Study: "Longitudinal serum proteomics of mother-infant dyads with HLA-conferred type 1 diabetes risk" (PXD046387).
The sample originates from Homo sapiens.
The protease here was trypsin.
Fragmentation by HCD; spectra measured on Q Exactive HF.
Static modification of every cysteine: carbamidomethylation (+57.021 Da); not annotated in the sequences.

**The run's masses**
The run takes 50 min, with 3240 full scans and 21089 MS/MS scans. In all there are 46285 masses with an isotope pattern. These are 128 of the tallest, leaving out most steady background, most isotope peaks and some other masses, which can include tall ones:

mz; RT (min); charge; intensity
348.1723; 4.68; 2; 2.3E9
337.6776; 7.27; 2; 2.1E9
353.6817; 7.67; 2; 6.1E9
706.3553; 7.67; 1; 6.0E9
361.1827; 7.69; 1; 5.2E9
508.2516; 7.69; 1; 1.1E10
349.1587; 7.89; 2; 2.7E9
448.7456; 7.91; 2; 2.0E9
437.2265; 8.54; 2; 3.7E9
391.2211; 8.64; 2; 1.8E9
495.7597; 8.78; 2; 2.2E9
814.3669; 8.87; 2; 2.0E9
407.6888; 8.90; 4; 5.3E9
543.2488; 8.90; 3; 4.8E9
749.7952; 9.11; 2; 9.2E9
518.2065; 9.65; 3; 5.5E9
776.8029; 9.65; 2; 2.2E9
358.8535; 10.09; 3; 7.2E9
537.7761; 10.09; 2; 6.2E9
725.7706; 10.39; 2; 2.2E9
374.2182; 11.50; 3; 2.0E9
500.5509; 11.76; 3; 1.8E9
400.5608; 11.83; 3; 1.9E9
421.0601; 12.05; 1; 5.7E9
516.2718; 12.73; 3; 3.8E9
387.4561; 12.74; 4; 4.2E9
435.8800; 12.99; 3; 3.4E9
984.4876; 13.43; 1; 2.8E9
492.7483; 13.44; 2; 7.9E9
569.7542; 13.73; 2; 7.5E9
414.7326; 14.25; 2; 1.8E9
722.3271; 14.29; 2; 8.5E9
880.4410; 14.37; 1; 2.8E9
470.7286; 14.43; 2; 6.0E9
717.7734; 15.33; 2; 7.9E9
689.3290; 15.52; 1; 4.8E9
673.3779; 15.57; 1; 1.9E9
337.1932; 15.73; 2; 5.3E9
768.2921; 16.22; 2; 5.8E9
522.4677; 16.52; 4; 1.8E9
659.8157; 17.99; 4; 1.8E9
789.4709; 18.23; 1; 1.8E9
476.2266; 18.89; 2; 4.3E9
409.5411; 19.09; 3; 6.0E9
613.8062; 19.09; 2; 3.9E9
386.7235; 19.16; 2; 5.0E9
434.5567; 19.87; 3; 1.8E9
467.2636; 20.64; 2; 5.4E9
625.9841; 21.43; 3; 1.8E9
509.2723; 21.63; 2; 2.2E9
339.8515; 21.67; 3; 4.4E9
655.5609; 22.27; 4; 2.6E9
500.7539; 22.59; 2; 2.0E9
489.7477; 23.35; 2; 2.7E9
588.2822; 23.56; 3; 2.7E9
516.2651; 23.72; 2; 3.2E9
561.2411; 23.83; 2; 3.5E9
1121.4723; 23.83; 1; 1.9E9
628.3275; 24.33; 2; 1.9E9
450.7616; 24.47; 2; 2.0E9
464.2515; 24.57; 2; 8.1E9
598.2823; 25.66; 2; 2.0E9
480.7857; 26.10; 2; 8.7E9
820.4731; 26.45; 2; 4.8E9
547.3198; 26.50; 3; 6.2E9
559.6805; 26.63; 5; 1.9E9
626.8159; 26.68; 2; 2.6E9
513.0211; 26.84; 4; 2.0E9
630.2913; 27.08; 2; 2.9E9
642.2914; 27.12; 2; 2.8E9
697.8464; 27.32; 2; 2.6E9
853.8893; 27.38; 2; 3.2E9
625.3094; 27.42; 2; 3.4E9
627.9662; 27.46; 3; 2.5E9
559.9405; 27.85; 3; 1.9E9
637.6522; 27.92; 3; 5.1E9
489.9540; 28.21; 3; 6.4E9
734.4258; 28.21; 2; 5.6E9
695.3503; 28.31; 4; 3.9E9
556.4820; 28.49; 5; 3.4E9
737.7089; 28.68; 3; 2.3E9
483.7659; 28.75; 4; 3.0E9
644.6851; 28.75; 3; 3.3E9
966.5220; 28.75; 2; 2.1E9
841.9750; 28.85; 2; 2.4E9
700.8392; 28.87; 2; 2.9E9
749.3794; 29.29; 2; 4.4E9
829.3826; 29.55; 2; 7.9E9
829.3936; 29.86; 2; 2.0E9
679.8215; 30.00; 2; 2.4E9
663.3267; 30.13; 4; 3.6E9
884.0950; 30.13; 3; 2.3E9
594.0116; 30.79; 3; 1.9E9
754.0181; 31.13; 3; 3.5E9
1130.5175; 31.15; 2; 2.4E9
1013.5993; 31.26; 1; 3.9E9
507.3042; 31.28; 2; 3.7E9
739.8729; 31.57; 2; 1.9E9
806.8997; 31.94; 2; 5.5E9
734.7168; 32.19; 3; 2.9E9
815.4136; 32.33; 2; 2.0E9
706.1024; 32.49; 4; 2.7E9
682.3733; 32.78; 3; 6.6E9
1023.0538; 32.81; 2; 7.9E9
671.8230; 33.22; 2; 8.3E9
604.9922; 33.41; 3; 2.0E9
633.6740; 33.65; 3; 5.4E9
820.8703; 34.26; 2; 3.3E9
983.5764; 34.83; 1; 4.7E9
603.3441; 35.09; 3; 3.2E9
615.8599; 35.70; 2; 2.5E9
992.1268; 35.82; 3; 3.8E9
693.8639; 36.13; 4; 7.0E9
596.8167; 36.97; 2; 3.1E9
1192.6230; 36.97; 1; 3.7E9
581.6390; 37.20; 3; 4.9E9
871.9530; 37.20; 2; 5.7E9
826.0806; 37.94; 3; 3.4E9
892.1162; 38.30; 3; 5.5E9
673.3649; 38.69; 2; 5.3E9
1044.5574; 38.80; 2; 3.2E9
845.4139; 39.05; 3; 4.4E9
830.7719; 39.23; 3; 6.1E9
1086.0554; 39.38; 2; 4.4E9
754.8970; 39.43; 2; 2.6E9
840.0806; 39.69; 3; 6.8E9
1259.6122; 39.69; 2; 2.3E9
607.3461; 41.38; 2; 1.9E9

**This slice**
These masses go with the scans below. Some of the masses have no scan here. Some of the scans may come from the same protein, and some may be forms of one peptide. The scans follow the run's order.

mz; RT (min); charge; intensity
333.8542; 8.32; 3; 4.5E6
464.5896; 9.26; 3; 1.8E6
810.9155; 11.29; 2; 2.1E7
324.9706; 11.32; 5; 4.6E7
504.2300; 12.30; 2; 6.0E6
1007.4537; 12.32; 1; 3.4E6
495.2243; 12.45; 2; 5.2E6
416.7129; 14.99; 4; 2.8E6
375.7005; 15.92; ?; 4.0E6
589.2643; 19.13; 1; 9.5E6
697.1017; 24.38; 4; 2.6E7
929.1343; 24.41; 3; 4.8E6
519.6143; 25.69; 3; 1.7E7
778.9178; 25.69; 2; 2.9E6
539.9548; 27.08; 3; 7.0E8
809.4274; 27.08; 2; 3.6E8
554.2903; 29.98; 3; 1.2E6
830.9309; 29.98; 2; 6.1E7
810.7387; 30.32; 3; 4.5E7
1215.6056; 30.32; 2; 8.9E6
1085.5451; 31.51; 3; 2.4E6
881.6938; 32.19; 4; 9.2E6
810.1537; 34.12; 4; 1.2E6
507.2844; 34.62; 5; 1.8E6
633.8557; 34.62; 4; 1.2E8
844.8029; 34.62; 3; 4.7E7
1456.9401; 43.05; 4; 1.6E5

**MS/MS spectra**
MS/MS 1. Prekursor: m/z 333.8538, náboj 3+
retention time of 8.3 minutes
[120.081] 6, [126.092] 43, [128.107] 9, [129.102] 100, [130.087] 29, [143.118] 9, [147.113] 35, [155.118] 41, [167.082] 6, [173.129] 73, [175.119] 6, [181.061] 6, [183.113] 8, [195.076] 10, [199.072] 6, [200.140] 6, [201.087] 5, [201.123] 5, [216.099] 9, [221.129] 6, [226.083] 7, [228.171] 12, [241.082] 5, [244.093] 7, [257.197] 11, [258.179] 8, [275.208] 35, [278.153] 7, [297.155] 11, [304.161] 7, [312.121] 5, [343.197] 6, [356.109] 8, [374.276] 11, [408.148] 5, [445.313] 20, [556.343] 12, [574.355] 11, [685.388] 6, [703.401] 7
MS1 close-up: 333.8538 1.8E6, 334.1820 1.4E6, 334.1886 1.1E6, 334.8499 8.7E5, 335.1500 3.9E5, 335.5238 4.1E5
Interpretation: no confident match

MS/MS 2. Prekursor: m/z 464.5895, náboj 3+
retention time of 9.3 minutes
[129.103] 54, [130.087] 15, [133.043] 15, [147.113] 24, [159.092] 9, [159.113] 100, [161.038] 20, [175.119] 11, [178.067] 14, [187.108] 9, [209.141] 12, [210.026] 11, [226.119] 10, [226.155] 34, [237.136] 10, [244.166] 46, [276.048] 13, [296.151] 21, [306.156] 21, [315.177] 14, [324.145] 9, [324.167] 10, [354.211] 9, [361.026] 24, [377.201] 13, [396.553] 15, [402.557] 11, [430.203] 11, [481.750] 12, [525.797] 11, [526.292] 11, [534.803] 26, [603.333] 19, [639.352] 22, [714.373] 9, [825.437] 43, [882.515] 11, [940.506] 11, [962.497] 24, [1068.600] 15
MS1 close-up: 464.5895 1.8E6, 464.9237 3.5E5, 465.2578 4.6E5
Interpretation: SVHWERPQKPK (prob. 99%)
Identified fragments: 147.113 y1, 244.166 y2, 882.515 y7, 1068.600 y8, 534.803 y8^2+, 603.333 y9^2+, 402.557 y9^3+, 187.108 b2, 324.167 b3, 129.103 y1-H2O, 130.087 y1-NH3, 226.155 y2-H2O, 525.797 y8-H2O^2+, 526.292 y8-NH3^2+, 306.156 b3-H2O, 159.113 a2, 209.141 internal VH-CO, 226.119 internal PQ, 237.136 internal VH, 296.151 internal HW-CO, 324.145 internal HW, 354.211 internal PQK, 159.092 Imm-W

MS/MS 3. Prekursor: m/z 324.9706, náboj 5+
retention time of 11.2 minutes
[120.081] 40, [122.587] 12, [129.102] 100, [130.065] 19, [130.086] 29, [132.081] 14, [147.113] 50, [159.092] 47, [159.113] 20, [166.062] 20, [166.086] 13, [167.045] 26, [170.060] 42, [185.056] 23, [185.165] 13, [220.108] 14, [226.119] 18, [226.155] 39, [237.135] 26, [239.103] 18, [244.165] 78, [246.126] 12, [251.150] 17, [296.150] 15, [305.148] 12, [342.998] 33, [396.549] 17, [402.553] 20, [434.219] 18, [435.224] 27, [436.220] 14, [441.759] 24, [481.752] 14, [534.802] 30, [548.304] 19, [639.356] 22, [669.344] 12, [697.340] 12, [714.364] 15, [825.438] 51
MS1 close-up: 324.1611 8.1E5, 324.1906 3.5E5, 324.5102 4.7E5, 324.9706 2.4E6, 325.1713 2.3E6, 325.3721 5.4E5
Against scan 2, this peptide measures about 229.07 Da heavier. Recurring here: scan 2's y1, y2, y8^2+ and y9^3+.
Interpretation: DNSVHWERPQKPK (prob. 90%)
Identified fragments: 147.113 y1, 244.165 y2, 122.587 y2^2+, 441.759 y7^2+, 534.802 y8^2+, 402.553 y9^3+, 129.102 y1-H2O, 130.086 y1-NH3, 226.155 y2-H2O, 159.092 Imm-W

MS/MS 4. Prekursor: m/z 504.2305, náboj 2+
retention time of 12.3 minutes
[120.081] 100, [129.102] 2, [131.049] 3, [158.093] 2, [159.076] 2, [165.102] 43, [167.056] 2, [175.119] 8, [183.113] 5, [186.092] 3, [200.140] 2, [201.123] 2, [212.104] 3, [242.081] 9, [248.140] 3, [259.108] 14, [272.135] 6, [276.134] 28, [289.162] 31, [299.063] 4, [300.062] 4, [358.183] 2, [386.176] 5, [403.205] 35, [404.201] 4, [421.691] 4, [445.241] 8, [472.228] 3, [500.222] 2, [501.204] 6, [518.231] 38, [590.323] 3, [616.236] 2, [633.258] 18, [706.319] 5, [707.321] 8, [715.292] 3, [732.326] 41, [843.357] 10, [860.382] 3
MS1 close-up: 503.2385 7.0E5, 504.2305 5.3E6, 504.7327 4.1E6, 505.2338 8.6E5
Interpretation: FQVDN[Deamidated]NNR (prob. 98%)
Identified fragments: 175.119 y1, 289.162 y2, 403.205 y3, 518.231 y4, 633.258 y5, 732.326 y6, 860.382 y7, 276.134 b2, 158.093 y1-NH3, 272.135 y2-NH3, 386.176 y3-NH3, 500.222 y4-H2O, 501.204 y4-NH3, 616.236 y5-NH3, 843.357 y7-NH3, 421.691 y7-H2O^2+, 259.108 b2-NH3, 248.140 a2, 120.081 Imm-F

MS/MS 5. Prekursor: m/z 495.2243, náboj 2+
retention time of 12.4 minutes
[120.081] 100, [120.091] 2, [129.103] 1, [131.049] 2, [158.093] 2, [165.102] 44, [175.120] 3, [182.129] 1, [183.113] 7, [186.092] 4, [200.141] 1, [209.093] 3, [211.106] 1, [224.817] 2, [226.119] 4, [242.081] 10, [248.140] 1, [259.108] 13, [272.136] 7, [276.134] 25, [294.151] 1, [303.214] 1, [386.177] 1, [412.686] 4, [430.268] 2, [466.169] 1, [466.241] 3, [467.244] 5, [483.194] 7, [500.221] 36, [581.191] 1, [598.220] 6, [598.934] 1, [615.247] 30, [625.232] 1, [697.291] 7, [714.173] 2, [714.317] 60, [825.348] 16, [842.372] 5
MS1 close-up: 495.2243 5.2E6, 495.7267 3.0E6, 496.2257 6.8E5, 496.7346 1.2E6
Interpretation: FQVDNNN[Ammonia-loss]R (prob. 45%); FQVDNN[Ammonia-loss]NR (prob. 20%); FQVDN[Ammonia-loss]NNR (prob. 10%)
The site of the modification is ambiguous.
Identified fragments (first sequence): 175.120 y1, 272.136 y2, 386.177 y3, 500.221 y4, 615.247 y5, 714.317 y6, 842.372 y7, 276.134 b2, 158.093 y1-NH3, 483.194 y4-NH3, 598.220 y5-NH3, 697.291 y6-NH3, 825.348 y7-NH3, 412.686 y7-H2O^2+, 259.108 b2-NH3, 248.140 a2, 120.081 Imm-F

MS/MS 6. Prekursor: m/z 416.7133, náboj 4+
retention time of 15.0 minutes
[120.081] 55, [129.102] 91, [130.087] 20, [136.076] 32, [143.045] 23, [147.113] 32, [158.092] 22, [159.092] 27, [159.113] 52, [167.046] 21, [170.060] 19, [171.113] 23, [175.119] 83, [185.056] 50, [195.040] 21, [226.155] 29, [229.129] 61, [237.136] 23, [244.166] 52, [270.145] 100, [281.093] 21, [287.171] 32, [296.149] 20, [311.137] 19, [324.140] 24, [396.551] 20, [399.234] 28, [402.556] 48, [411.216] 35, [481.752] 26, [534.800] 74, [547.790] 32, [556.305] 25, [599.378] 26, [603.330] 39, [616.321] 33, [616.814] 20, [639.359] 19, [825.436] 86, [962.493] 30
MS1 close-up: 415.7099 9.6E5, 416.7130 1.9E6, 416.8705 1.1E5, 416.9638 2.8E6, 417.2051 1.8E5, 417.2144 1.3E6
Interpretation: unknown

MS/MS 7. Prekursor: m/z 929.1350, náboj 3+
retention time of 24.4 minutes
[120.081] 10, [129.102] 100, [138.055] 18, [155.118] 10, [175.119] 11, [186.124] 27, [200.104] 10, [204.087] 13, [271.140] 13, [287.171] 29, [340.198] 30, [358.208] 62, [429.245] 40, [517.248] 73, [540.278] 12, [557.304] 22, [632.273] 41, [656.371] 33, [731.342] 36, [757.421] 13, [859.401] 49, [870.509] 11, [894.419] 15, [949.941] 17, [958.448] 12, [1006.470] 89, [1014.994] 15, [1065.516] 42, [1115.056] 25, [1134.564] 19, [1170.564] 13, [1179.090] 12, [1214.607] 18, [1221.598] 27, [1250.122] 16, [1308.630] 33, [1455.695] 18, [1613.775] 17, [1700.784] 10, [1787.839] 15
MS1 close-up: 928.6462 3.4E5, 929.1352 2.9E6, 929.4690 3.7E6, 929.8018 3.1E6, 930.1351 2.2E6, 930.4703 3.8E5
Interpretation: TGKAAQVTIQSSGTFSSKFQVDNNNR (prob. 99%)
Identified fragments: 175.119 y1, 517.248 y4, 632.273 y5, 731.342 y6, 859.401 y7, 1006.470 y8, 1134.564 y9, 1221.598 y10, 1308.630 y11, 1455.695 y12, 1613.775 y14, 1700.784 y15, 1787.839 y16, 894.419 y16^2+, 958.448 y17^2+, 1014.994 y18^2+, 1065.516 y19^2+, 1115.056 y20^2+, 1214.607 y22^2+, 1250.122 y23^2+, 287.171 b3, 358.208 b4, 429.245 b5, 557.304 b6, 656.371 b7, 757.421 b8, 870.509 b9, 949.941 y17-NH3^2+, 1170.564 y21-NH3^2+, 340.198 b4-H2O, 540.278 b6-NH3, 186.124 internal GK, 200.104 internal AQ, 271.140 internal AAQ, 120.081 Imm-F

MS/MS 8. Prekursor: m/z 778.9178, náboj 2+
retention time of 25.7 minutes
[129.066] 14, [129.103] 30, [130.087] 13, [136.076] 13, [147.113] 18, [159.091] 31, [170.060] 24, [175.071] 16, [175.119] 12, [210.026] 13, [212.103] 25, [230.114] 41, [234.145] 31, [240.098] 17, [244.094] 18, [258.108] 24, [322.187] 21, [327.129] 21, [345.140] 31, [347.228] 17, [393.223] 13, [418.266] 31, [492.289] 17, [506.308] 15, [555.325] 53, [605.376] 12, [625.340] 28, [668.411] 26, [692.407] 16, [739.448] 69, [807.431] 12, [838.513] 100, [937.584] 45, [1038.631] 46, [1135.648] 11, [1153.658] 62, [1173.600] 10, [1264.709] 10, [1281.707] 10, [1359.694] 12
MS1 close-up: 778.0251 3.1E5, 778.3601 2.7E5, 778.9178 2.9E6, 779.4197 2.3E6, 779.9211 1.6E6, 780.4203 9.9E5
Interpretation: SSTQDTVVALHALSK (prob. 99%)
Identified fragments: 147.113 y1, 234.145 y2, 347.228 y3, 418.266 y4, 555.325 y5, 668.411 y6, 739.448 y7, 838.513 y8, 937.584 y9, 1038.631 y10, 1153.658 y11, 1281.707 y12, 175.071 b2, 129.103 y1-H2O, 130.087 y1-NH3, 1135.648 y11-H2O, 258.108 b3-H2O, 212.103 internal TQ-H2O, 230.114 internal TQ, 244.094 internal QD, 322.187 internal ALH, 327.129 internal TQD-H2O, 345.140 internal TQD, 393.223 internal ALHA

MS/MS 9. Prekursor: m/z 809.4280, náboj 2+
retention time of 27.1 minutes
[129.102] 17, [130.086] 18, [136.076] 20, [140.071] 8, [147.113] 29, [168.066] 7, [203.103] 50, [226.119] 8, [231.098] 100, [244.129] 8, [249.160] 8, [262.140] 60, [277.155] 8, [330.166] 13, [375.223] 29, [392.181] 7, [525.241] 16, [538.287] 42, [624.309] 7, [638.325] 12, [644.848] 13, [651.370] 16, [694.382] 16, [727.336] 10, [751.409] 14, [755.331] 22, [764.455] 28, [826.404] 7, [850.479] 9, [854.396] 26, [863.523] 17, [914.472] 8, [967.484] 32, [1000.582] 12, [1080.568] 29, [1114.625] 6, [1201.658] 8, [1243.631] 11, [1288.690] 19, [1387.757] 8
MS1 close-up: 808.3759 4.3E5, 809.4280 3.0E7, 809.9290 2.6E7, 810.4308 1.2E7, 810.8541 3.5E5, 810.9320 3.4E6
Interpretation: TEVSSNHVLIYLDK (prob. 99%)
Identified fragments: 147.113 y1, 262.140 y2, 375.223 y3, 538.287 y4, 651.370 y5, 764.455 y6, 863.523 y7, 1000.582 y8, 1114.625 y9, 1201.658 y10, 1288.690 y11, 644.848 y11^2+, 1387.757 y12, 694.382 y12^2+, 231.098 b2, 330.166 b3, 755.331 b7, 854.396 b8, 967.484 b9, 1080.568 b10, 1243.631 b11, 129.102 y1-H2O, 130.086 y1-NH3, 244.129 y2-H2O, 203.103 a2, 727.336 a7, 826.404 a8, 249.160 internal IY-CO, 277.155 internal IY, 392.181 internal YLD, 136.076 Imm-Y

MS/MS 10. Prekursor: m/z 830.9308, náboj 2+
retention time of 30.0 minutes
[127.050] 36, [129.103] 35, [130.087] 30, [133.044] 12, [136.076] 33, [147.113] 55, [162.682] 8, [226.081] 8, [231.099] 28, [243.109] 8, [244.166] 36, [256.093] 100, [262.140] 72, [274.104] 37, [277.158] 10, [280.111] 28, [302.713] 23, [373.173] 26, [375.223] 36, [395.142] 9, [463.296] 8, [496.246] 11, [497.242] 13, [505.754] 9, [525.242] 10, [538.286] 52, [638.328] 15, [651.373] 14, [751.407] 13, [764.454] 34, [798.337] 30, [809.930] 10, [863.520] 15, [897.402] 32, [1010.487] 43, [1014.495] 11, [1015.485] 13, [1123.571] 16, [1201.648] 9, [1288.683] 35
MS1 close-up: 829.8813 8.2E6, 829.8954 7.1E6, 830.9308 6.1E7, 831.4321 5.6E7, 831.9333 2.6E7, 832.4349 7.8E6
Compared with scan 9, this peptide measures about 43.01 Da heavier. Shared peaks include that scan's y2, y3, y4, y5, y6, y7, y10 and y11. Shifted by that mass: that scan's b2 to 274.104, b3 to 373.173, b7 to 798.337, b8 to 897.402, b9 to 1010.487.
Interpretation: [Carbamyl]-TEVSSNHVLIYLDK (prob. 90%)
Identified fragments: 147.113 y1, 262.140 y2, 375.223 y3, 538.286 y4, 651.373 y5, 764.454 y6, 863.520 y7, 1201.648 y10, 1288.683 y11, 274.104 b2, 373.173 b3, 798.337 b7, 897.402 b8, 1010.487 b9, 505.754 b9^2+, 1123.571 b10, 129.103 y1-H2O, 130.087 y1-NH3, 256.093 b2-H2O, 497.242 b9-NH3^2+, 136.076 Imm-Y

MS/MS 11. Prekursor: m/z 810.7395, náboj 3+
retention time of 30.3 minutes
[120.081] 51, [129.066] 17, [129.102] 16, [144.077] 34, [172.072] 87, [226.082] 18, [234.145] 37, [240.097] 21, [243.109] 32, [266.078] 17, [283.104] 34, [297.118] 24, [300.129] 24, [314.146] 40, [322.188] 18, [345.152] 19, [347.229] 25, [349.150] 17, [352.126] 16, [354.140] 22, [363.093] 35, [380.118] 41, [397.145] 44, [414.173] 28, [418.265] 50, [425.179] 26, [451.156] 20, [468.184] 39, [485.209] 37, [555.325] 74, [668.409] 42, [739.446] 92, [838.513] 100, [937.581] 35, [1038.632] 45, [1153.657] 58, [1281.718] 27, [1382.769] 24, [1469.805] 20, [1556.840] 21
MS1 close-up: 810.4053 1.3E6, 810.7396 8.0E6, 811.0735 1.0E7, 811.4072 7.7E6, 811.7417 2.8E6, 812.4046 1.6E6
Against scan 8, the neutral mass is about 873.38 Da heavier. The peaks in common include that scan's y5, y6, y7, y8, y9, y10, y11 and y12.
Interpretation: [Carbamyl]-QQNAQGGFSSTQDTVVALHALSK (prob. 90%)
Identified fragments: 234.145 y2, 347.229 y3, 418.265 y4, 555.325 y5, 668.409 y6, 739.446 y7, 838.513 y8, 937.581 y9, 1038.632 y10, 1153.657 y11, 1281.718 y12, 1382.769 y13, 1469.805 y14, 1556.840 y15, 172.072 b1, 300.129 b2, 414.173 b3, 485.209 b4, 129.102 y1-H2O, 283.104 b2-NH3, 397.145 b3-NH3, 468.184 b4-NH3, 144.077 a1, 243.109 internal QN, 314.146 internal QNA, 322.188 internal ALH, 349.150 internal GGFS, 120.081 Imm-F

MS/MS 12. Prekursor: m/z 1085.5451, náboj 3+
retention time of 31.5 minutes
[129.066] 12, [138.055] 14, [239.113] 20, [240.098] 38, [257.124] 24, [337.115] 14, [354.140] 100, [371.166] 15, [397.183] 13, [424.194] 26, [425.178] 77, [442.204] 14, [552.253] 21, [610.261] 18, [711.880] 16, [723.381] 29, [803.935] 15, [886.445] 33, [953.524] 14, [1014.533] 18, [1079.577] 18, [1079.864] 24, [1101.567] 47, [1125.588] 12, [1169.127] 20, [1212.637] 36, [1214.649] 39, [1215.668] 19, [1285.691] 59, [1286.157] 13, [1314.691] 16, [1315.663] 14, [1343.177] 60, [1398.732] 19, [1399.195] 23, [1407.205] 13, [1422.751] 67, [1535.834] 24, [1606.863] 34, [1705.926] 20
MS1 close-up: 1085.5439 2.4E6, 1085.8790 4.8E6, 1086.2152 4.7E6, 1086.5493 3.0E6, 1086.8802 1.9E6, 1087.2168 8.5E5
Interpretation: QQNAQGGFSSTQDTVVALHALSKYGAATFTR (prob. 99%)
Identified fragments: 723.381 y7, 886.445 y8, 1014.533 y9, 1101.567 y10, 1214.649 y11, 1285.691 y12, 1422.751 y13, 711.880 y13^2+, 1535.834 y14, 1606.863 y15, 803.935 y15^2+, 1705.926 y16, 953.524 y18^2+, 1125.588 y21^2+, 1169.127 y22^2+, 1212.637 y23^2+, 1286.157 y24^2+, 1314.691 y25^2+, 1343.177 y26^2+, 1407.205 y27^2+, 257.124 b2, 371.166 b3, 442.204 b4, 239.113 b2-H2O, 240.098 b2-NH3, 354.140 b3-NH3, 424.194 b4-H2O, 425.178 b4-NH3, 552.253 b5-H2O, 610.261 b6-NH3, 1079.864 p-NH3^3+, 129.066 internal GA

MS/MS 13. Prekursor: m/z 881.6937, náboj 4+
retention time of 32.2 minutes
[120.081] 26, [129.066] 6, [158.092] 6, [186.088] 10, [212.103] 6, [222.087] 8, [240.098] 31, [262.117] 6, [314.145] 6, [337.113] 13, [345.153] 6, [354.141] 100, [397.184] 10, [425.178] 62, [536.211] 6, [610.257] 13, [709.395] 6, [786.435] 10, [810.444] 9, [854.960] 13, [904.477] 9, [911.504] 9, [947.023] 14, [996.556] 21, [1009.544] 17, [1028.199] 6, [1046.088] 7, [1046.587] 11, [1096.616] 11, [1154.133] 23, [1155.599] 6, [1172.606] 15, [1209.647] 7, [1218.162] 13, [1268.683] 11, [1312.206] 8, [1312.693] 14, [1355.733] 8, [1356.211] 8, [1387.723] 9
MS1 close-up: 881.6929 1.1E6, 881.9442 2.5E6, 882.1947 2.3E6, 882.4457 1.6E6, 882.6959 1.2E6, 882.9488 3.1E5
Interpretation: [Gln->pyro-Glu]-QQNAQGGFSSTQDTVVALHALSKYGAATFTRTGK (prob. 99%)
Identified fragments: 709.395 y6, 810.444 y7, 1009.544 y10, 1172.606 y11, 1387.723 y13, 786.435 y15^2+, 854.960 y16^2+, 911.504 y17^2+, 947.023 y18^2+, 996.556 y19^2+, 1046.088 y20^2+, 1096.616 y21^2+, 1154.133 y22^2+, 1218.162 y23^2+, 1268.683 y24^2+, 1312.206 y25^2+, 240.098 b2, 354.141 b3, 425.178 b4, 610.257 b6, 1209.647 y23-NH3^2+, 222.087 b2-H2O, 337.113 b3-NH3, 536.211 b5-NH3, 212.103 a2, 397.184 a4, 129.066 internal GA, 158.092 internal NA-CO, 186.088 internal NA, 262.117 internal GGF, 314.145 internal QNA, 120.081 Imm-F, 1046.587 y20^2+ 13C

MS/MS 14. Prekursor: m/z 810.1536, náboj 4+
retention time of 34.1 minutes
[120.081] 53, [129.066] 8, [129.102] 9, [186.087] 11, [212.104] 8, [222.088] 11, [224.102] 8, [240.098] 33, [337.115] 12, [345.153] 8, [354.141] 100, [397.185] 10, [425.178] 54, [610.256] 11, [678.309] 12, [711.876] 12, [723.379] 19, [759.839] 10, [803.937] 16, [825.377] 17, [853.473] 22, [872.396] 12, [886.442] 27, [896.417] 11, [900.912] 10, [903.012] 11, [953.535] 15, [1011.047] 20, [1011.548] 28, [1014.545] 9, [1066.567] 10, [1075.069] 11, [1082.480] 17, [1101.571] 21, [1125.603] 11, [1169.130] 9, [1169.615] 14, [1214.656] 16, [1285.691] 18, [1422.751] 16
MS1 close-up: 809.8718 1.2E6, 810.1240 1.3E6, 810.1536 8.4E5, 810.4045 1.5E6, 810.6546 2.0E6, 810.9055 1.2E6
Relative to scan 12, the neutral mass is about 17.03 Da lighter. The peaks in common include scan 12's y10, y11, y12, y13, y13^2+, y15^2+, y18^2+ and y21^2+. Shifted by that mass: scan 12's b2 to 240.098, b3 to 354.141, b4 to 425.178.
Interpretation: [Gln->pyro-Glu]-QQNAQGGFSSTQDTVVALHALSKYGAATFTR (prob. 99%)
Identified fragments: 723.379 y7, 886.442 y8, 1014.545 y9, 1101.571 y10, 1214.656 y11, 1285.691 y12, 1422.751 y13, 711.876 y13^2+, 803.937 y15^2+, 853.473 y16^2+, 903.012 y17^2+, 953.535 y18^2+, 1011.047 y19^2+, 1075.069 y20^2+, 1125.603 y21^2+, 240.098 b2, 354.141 b3, 425.178 b4, 610.256 b6, 1066.567 y20-NH3^2+, 222.088 b2-H2O, 337.115 b3-NH3, 212.104 a2, 397.185 a4, 129.066 internal GA, 186.087 internal NA, 120.081 Imm-F, 1011.548 y19^2+ 13C

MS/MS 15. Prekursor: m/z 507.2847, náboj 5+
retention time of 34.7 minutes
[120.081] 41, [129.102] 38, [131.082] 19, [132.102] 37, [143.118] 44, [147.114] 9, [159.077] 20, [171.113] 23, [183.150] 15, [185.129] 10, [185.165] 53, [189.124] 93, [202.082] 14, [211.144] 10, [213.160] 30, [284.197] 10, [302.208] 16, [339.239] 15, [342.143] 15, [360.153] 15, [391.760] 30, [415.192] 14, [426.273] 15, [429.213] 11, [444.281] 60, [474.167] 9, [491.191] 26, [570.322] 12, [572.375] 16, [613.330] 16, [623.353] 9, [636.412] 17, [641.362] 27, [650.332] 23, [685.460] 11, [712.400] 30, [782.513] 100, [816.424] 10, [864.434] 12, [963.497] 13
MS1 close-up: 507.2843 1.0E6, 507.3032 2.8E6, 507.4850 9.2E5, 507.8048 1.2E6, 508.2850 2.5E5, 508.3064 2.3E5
Interpretation: SASNMAIVDVKMVSGFIPLKPTVK (prob. 90%)
Identified fragments: 147.114 y1, 444.281 y4, 572.375 y5, 685.460 y6, 782.513 y7, 391.760 y7^2+, 159.077 b2, 360.153 b4, 491.191 b5, 129.102 y1-H2O, 426.273 y4-H2O, 342.143 b4-H2O, 474.167 b5-NH3, 131.082 a2, 339.239 internal PLK, 636.412 internal PLKPTV, 120.081 Imm-F
Probably co-isolated: LVAASQAALGL [z=2] - 132.102 y1, 189.124 y2, 213.160 b2, 284.197 b3, 302.208 y3, 570.322 b6, 641.362 b7, 712.400 b8

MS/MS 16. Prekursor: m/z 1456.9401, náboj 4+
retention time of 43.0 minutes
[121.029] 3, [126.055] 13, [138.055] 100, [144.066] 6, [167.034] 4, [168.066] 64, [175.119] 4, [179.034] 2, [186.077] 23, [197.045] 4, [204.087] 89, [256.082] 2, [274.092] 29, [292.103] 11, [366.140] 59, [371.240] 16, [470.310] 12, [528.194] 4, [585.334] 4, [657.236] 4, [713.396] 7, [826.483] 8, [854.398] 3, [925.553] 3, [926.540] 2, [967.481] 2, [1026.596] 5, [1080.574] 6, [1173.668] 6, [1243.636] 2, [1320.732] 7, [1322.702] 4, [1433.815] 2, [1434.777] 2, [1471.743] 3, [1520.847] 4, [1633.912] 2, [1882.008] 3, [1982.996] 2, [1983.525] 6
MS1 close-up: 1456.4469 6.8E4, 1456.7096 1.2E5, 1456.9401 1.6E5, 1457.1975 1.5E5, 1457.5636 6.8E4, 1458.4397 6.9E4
Interpretation: no confident match

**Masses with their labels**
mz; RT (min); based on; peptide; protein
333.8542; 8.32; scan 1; unlabelled; -
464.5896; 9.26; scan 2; SVHWERPQKPK; A2M
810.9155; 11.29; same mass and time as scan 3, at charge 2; DNSVHWERPQKPK; A2M
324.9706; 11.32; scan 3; DNSVHWERPQKPK; A2M
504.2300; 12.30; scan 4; FQVDN[Deamidated]NNR; A2M
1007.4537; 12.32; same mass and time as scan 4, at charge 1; FQVDN[Deamidated]NNR; A2M
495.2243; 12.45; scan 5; FQVDNNN[Ammonia-loss]R (only a guess); A2M, if the peptide is right
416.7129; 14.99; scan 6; unlabelled; -
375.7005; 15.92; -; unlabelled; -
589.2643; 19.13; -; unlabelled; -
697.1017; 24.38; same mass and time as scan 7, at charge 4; TGKAAQVTIQSSGTFSSKFQVDNNNR; A2M
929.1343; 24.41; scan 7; TGKAAQVTIQSSGTFSSKFQVDNNNR; A2M
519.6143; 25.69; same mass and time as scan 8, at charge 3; SSTQDTVVALHALSK; A2M
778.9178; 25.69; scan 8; SSTQDTVVALHALSK; A2M
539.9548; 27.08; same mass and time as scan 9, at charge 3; TEVSSNHVLIYLDK; A2M
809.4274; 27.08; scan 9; TEVSSNHVLIYLDK; A2M
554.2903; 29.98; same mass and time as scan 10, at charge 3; [Carbamyl]-TEVSSNHVLIYLDK; A2M
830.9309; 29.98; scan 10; [Carbamyl]-TEVSSNHVLIYLDK; A2M
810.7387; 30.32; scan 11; [Carbamyl]-QQNAQGGFSSTQDTVVALHALSK; A2M
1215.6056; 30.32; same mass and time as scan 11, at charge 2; [Carbamyl]-QQNAQGGFSSTQDTVVALHALSK; A2M
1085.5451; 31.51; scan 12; QQNAQGGFSSTQDTVVALHALSKYGAATFTR; A2M
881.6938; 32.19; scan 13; [Gln->pyro-Glu]-QQNAQGGFSSTQDTVVALHALSKYGAATFTRTGK; A2M
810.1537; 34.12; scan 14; [Gln->pyro-Glu]-QQNAQGGFSSTQDTVVALHALSKYGAATFTR; A2M
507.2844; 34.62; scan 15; SASNMAIVDVKMVSGFIPLKPTVK; A2M
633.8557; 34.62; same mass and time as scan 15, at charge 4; SASNMAIVDVKMVSGFIPLKPTVK; A2M
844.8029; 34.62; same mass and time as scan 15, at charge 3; SASNMAIVDVKMVSGFIPLKPTVK; A2M
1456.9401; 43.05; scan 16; unlabelled; -

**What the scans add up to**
- Scans 2, 3, 4, 7, 8, 9, 10, 11, 12, 13, 14 and 15: 10 peptides of Alpha-2-macroglobulin (A2M, P01023). These scans cover residues 1178-1190, 1241-1297, 1374-1397 and 1408-1421 of its 1474 residues. Scan 5 may belong here too.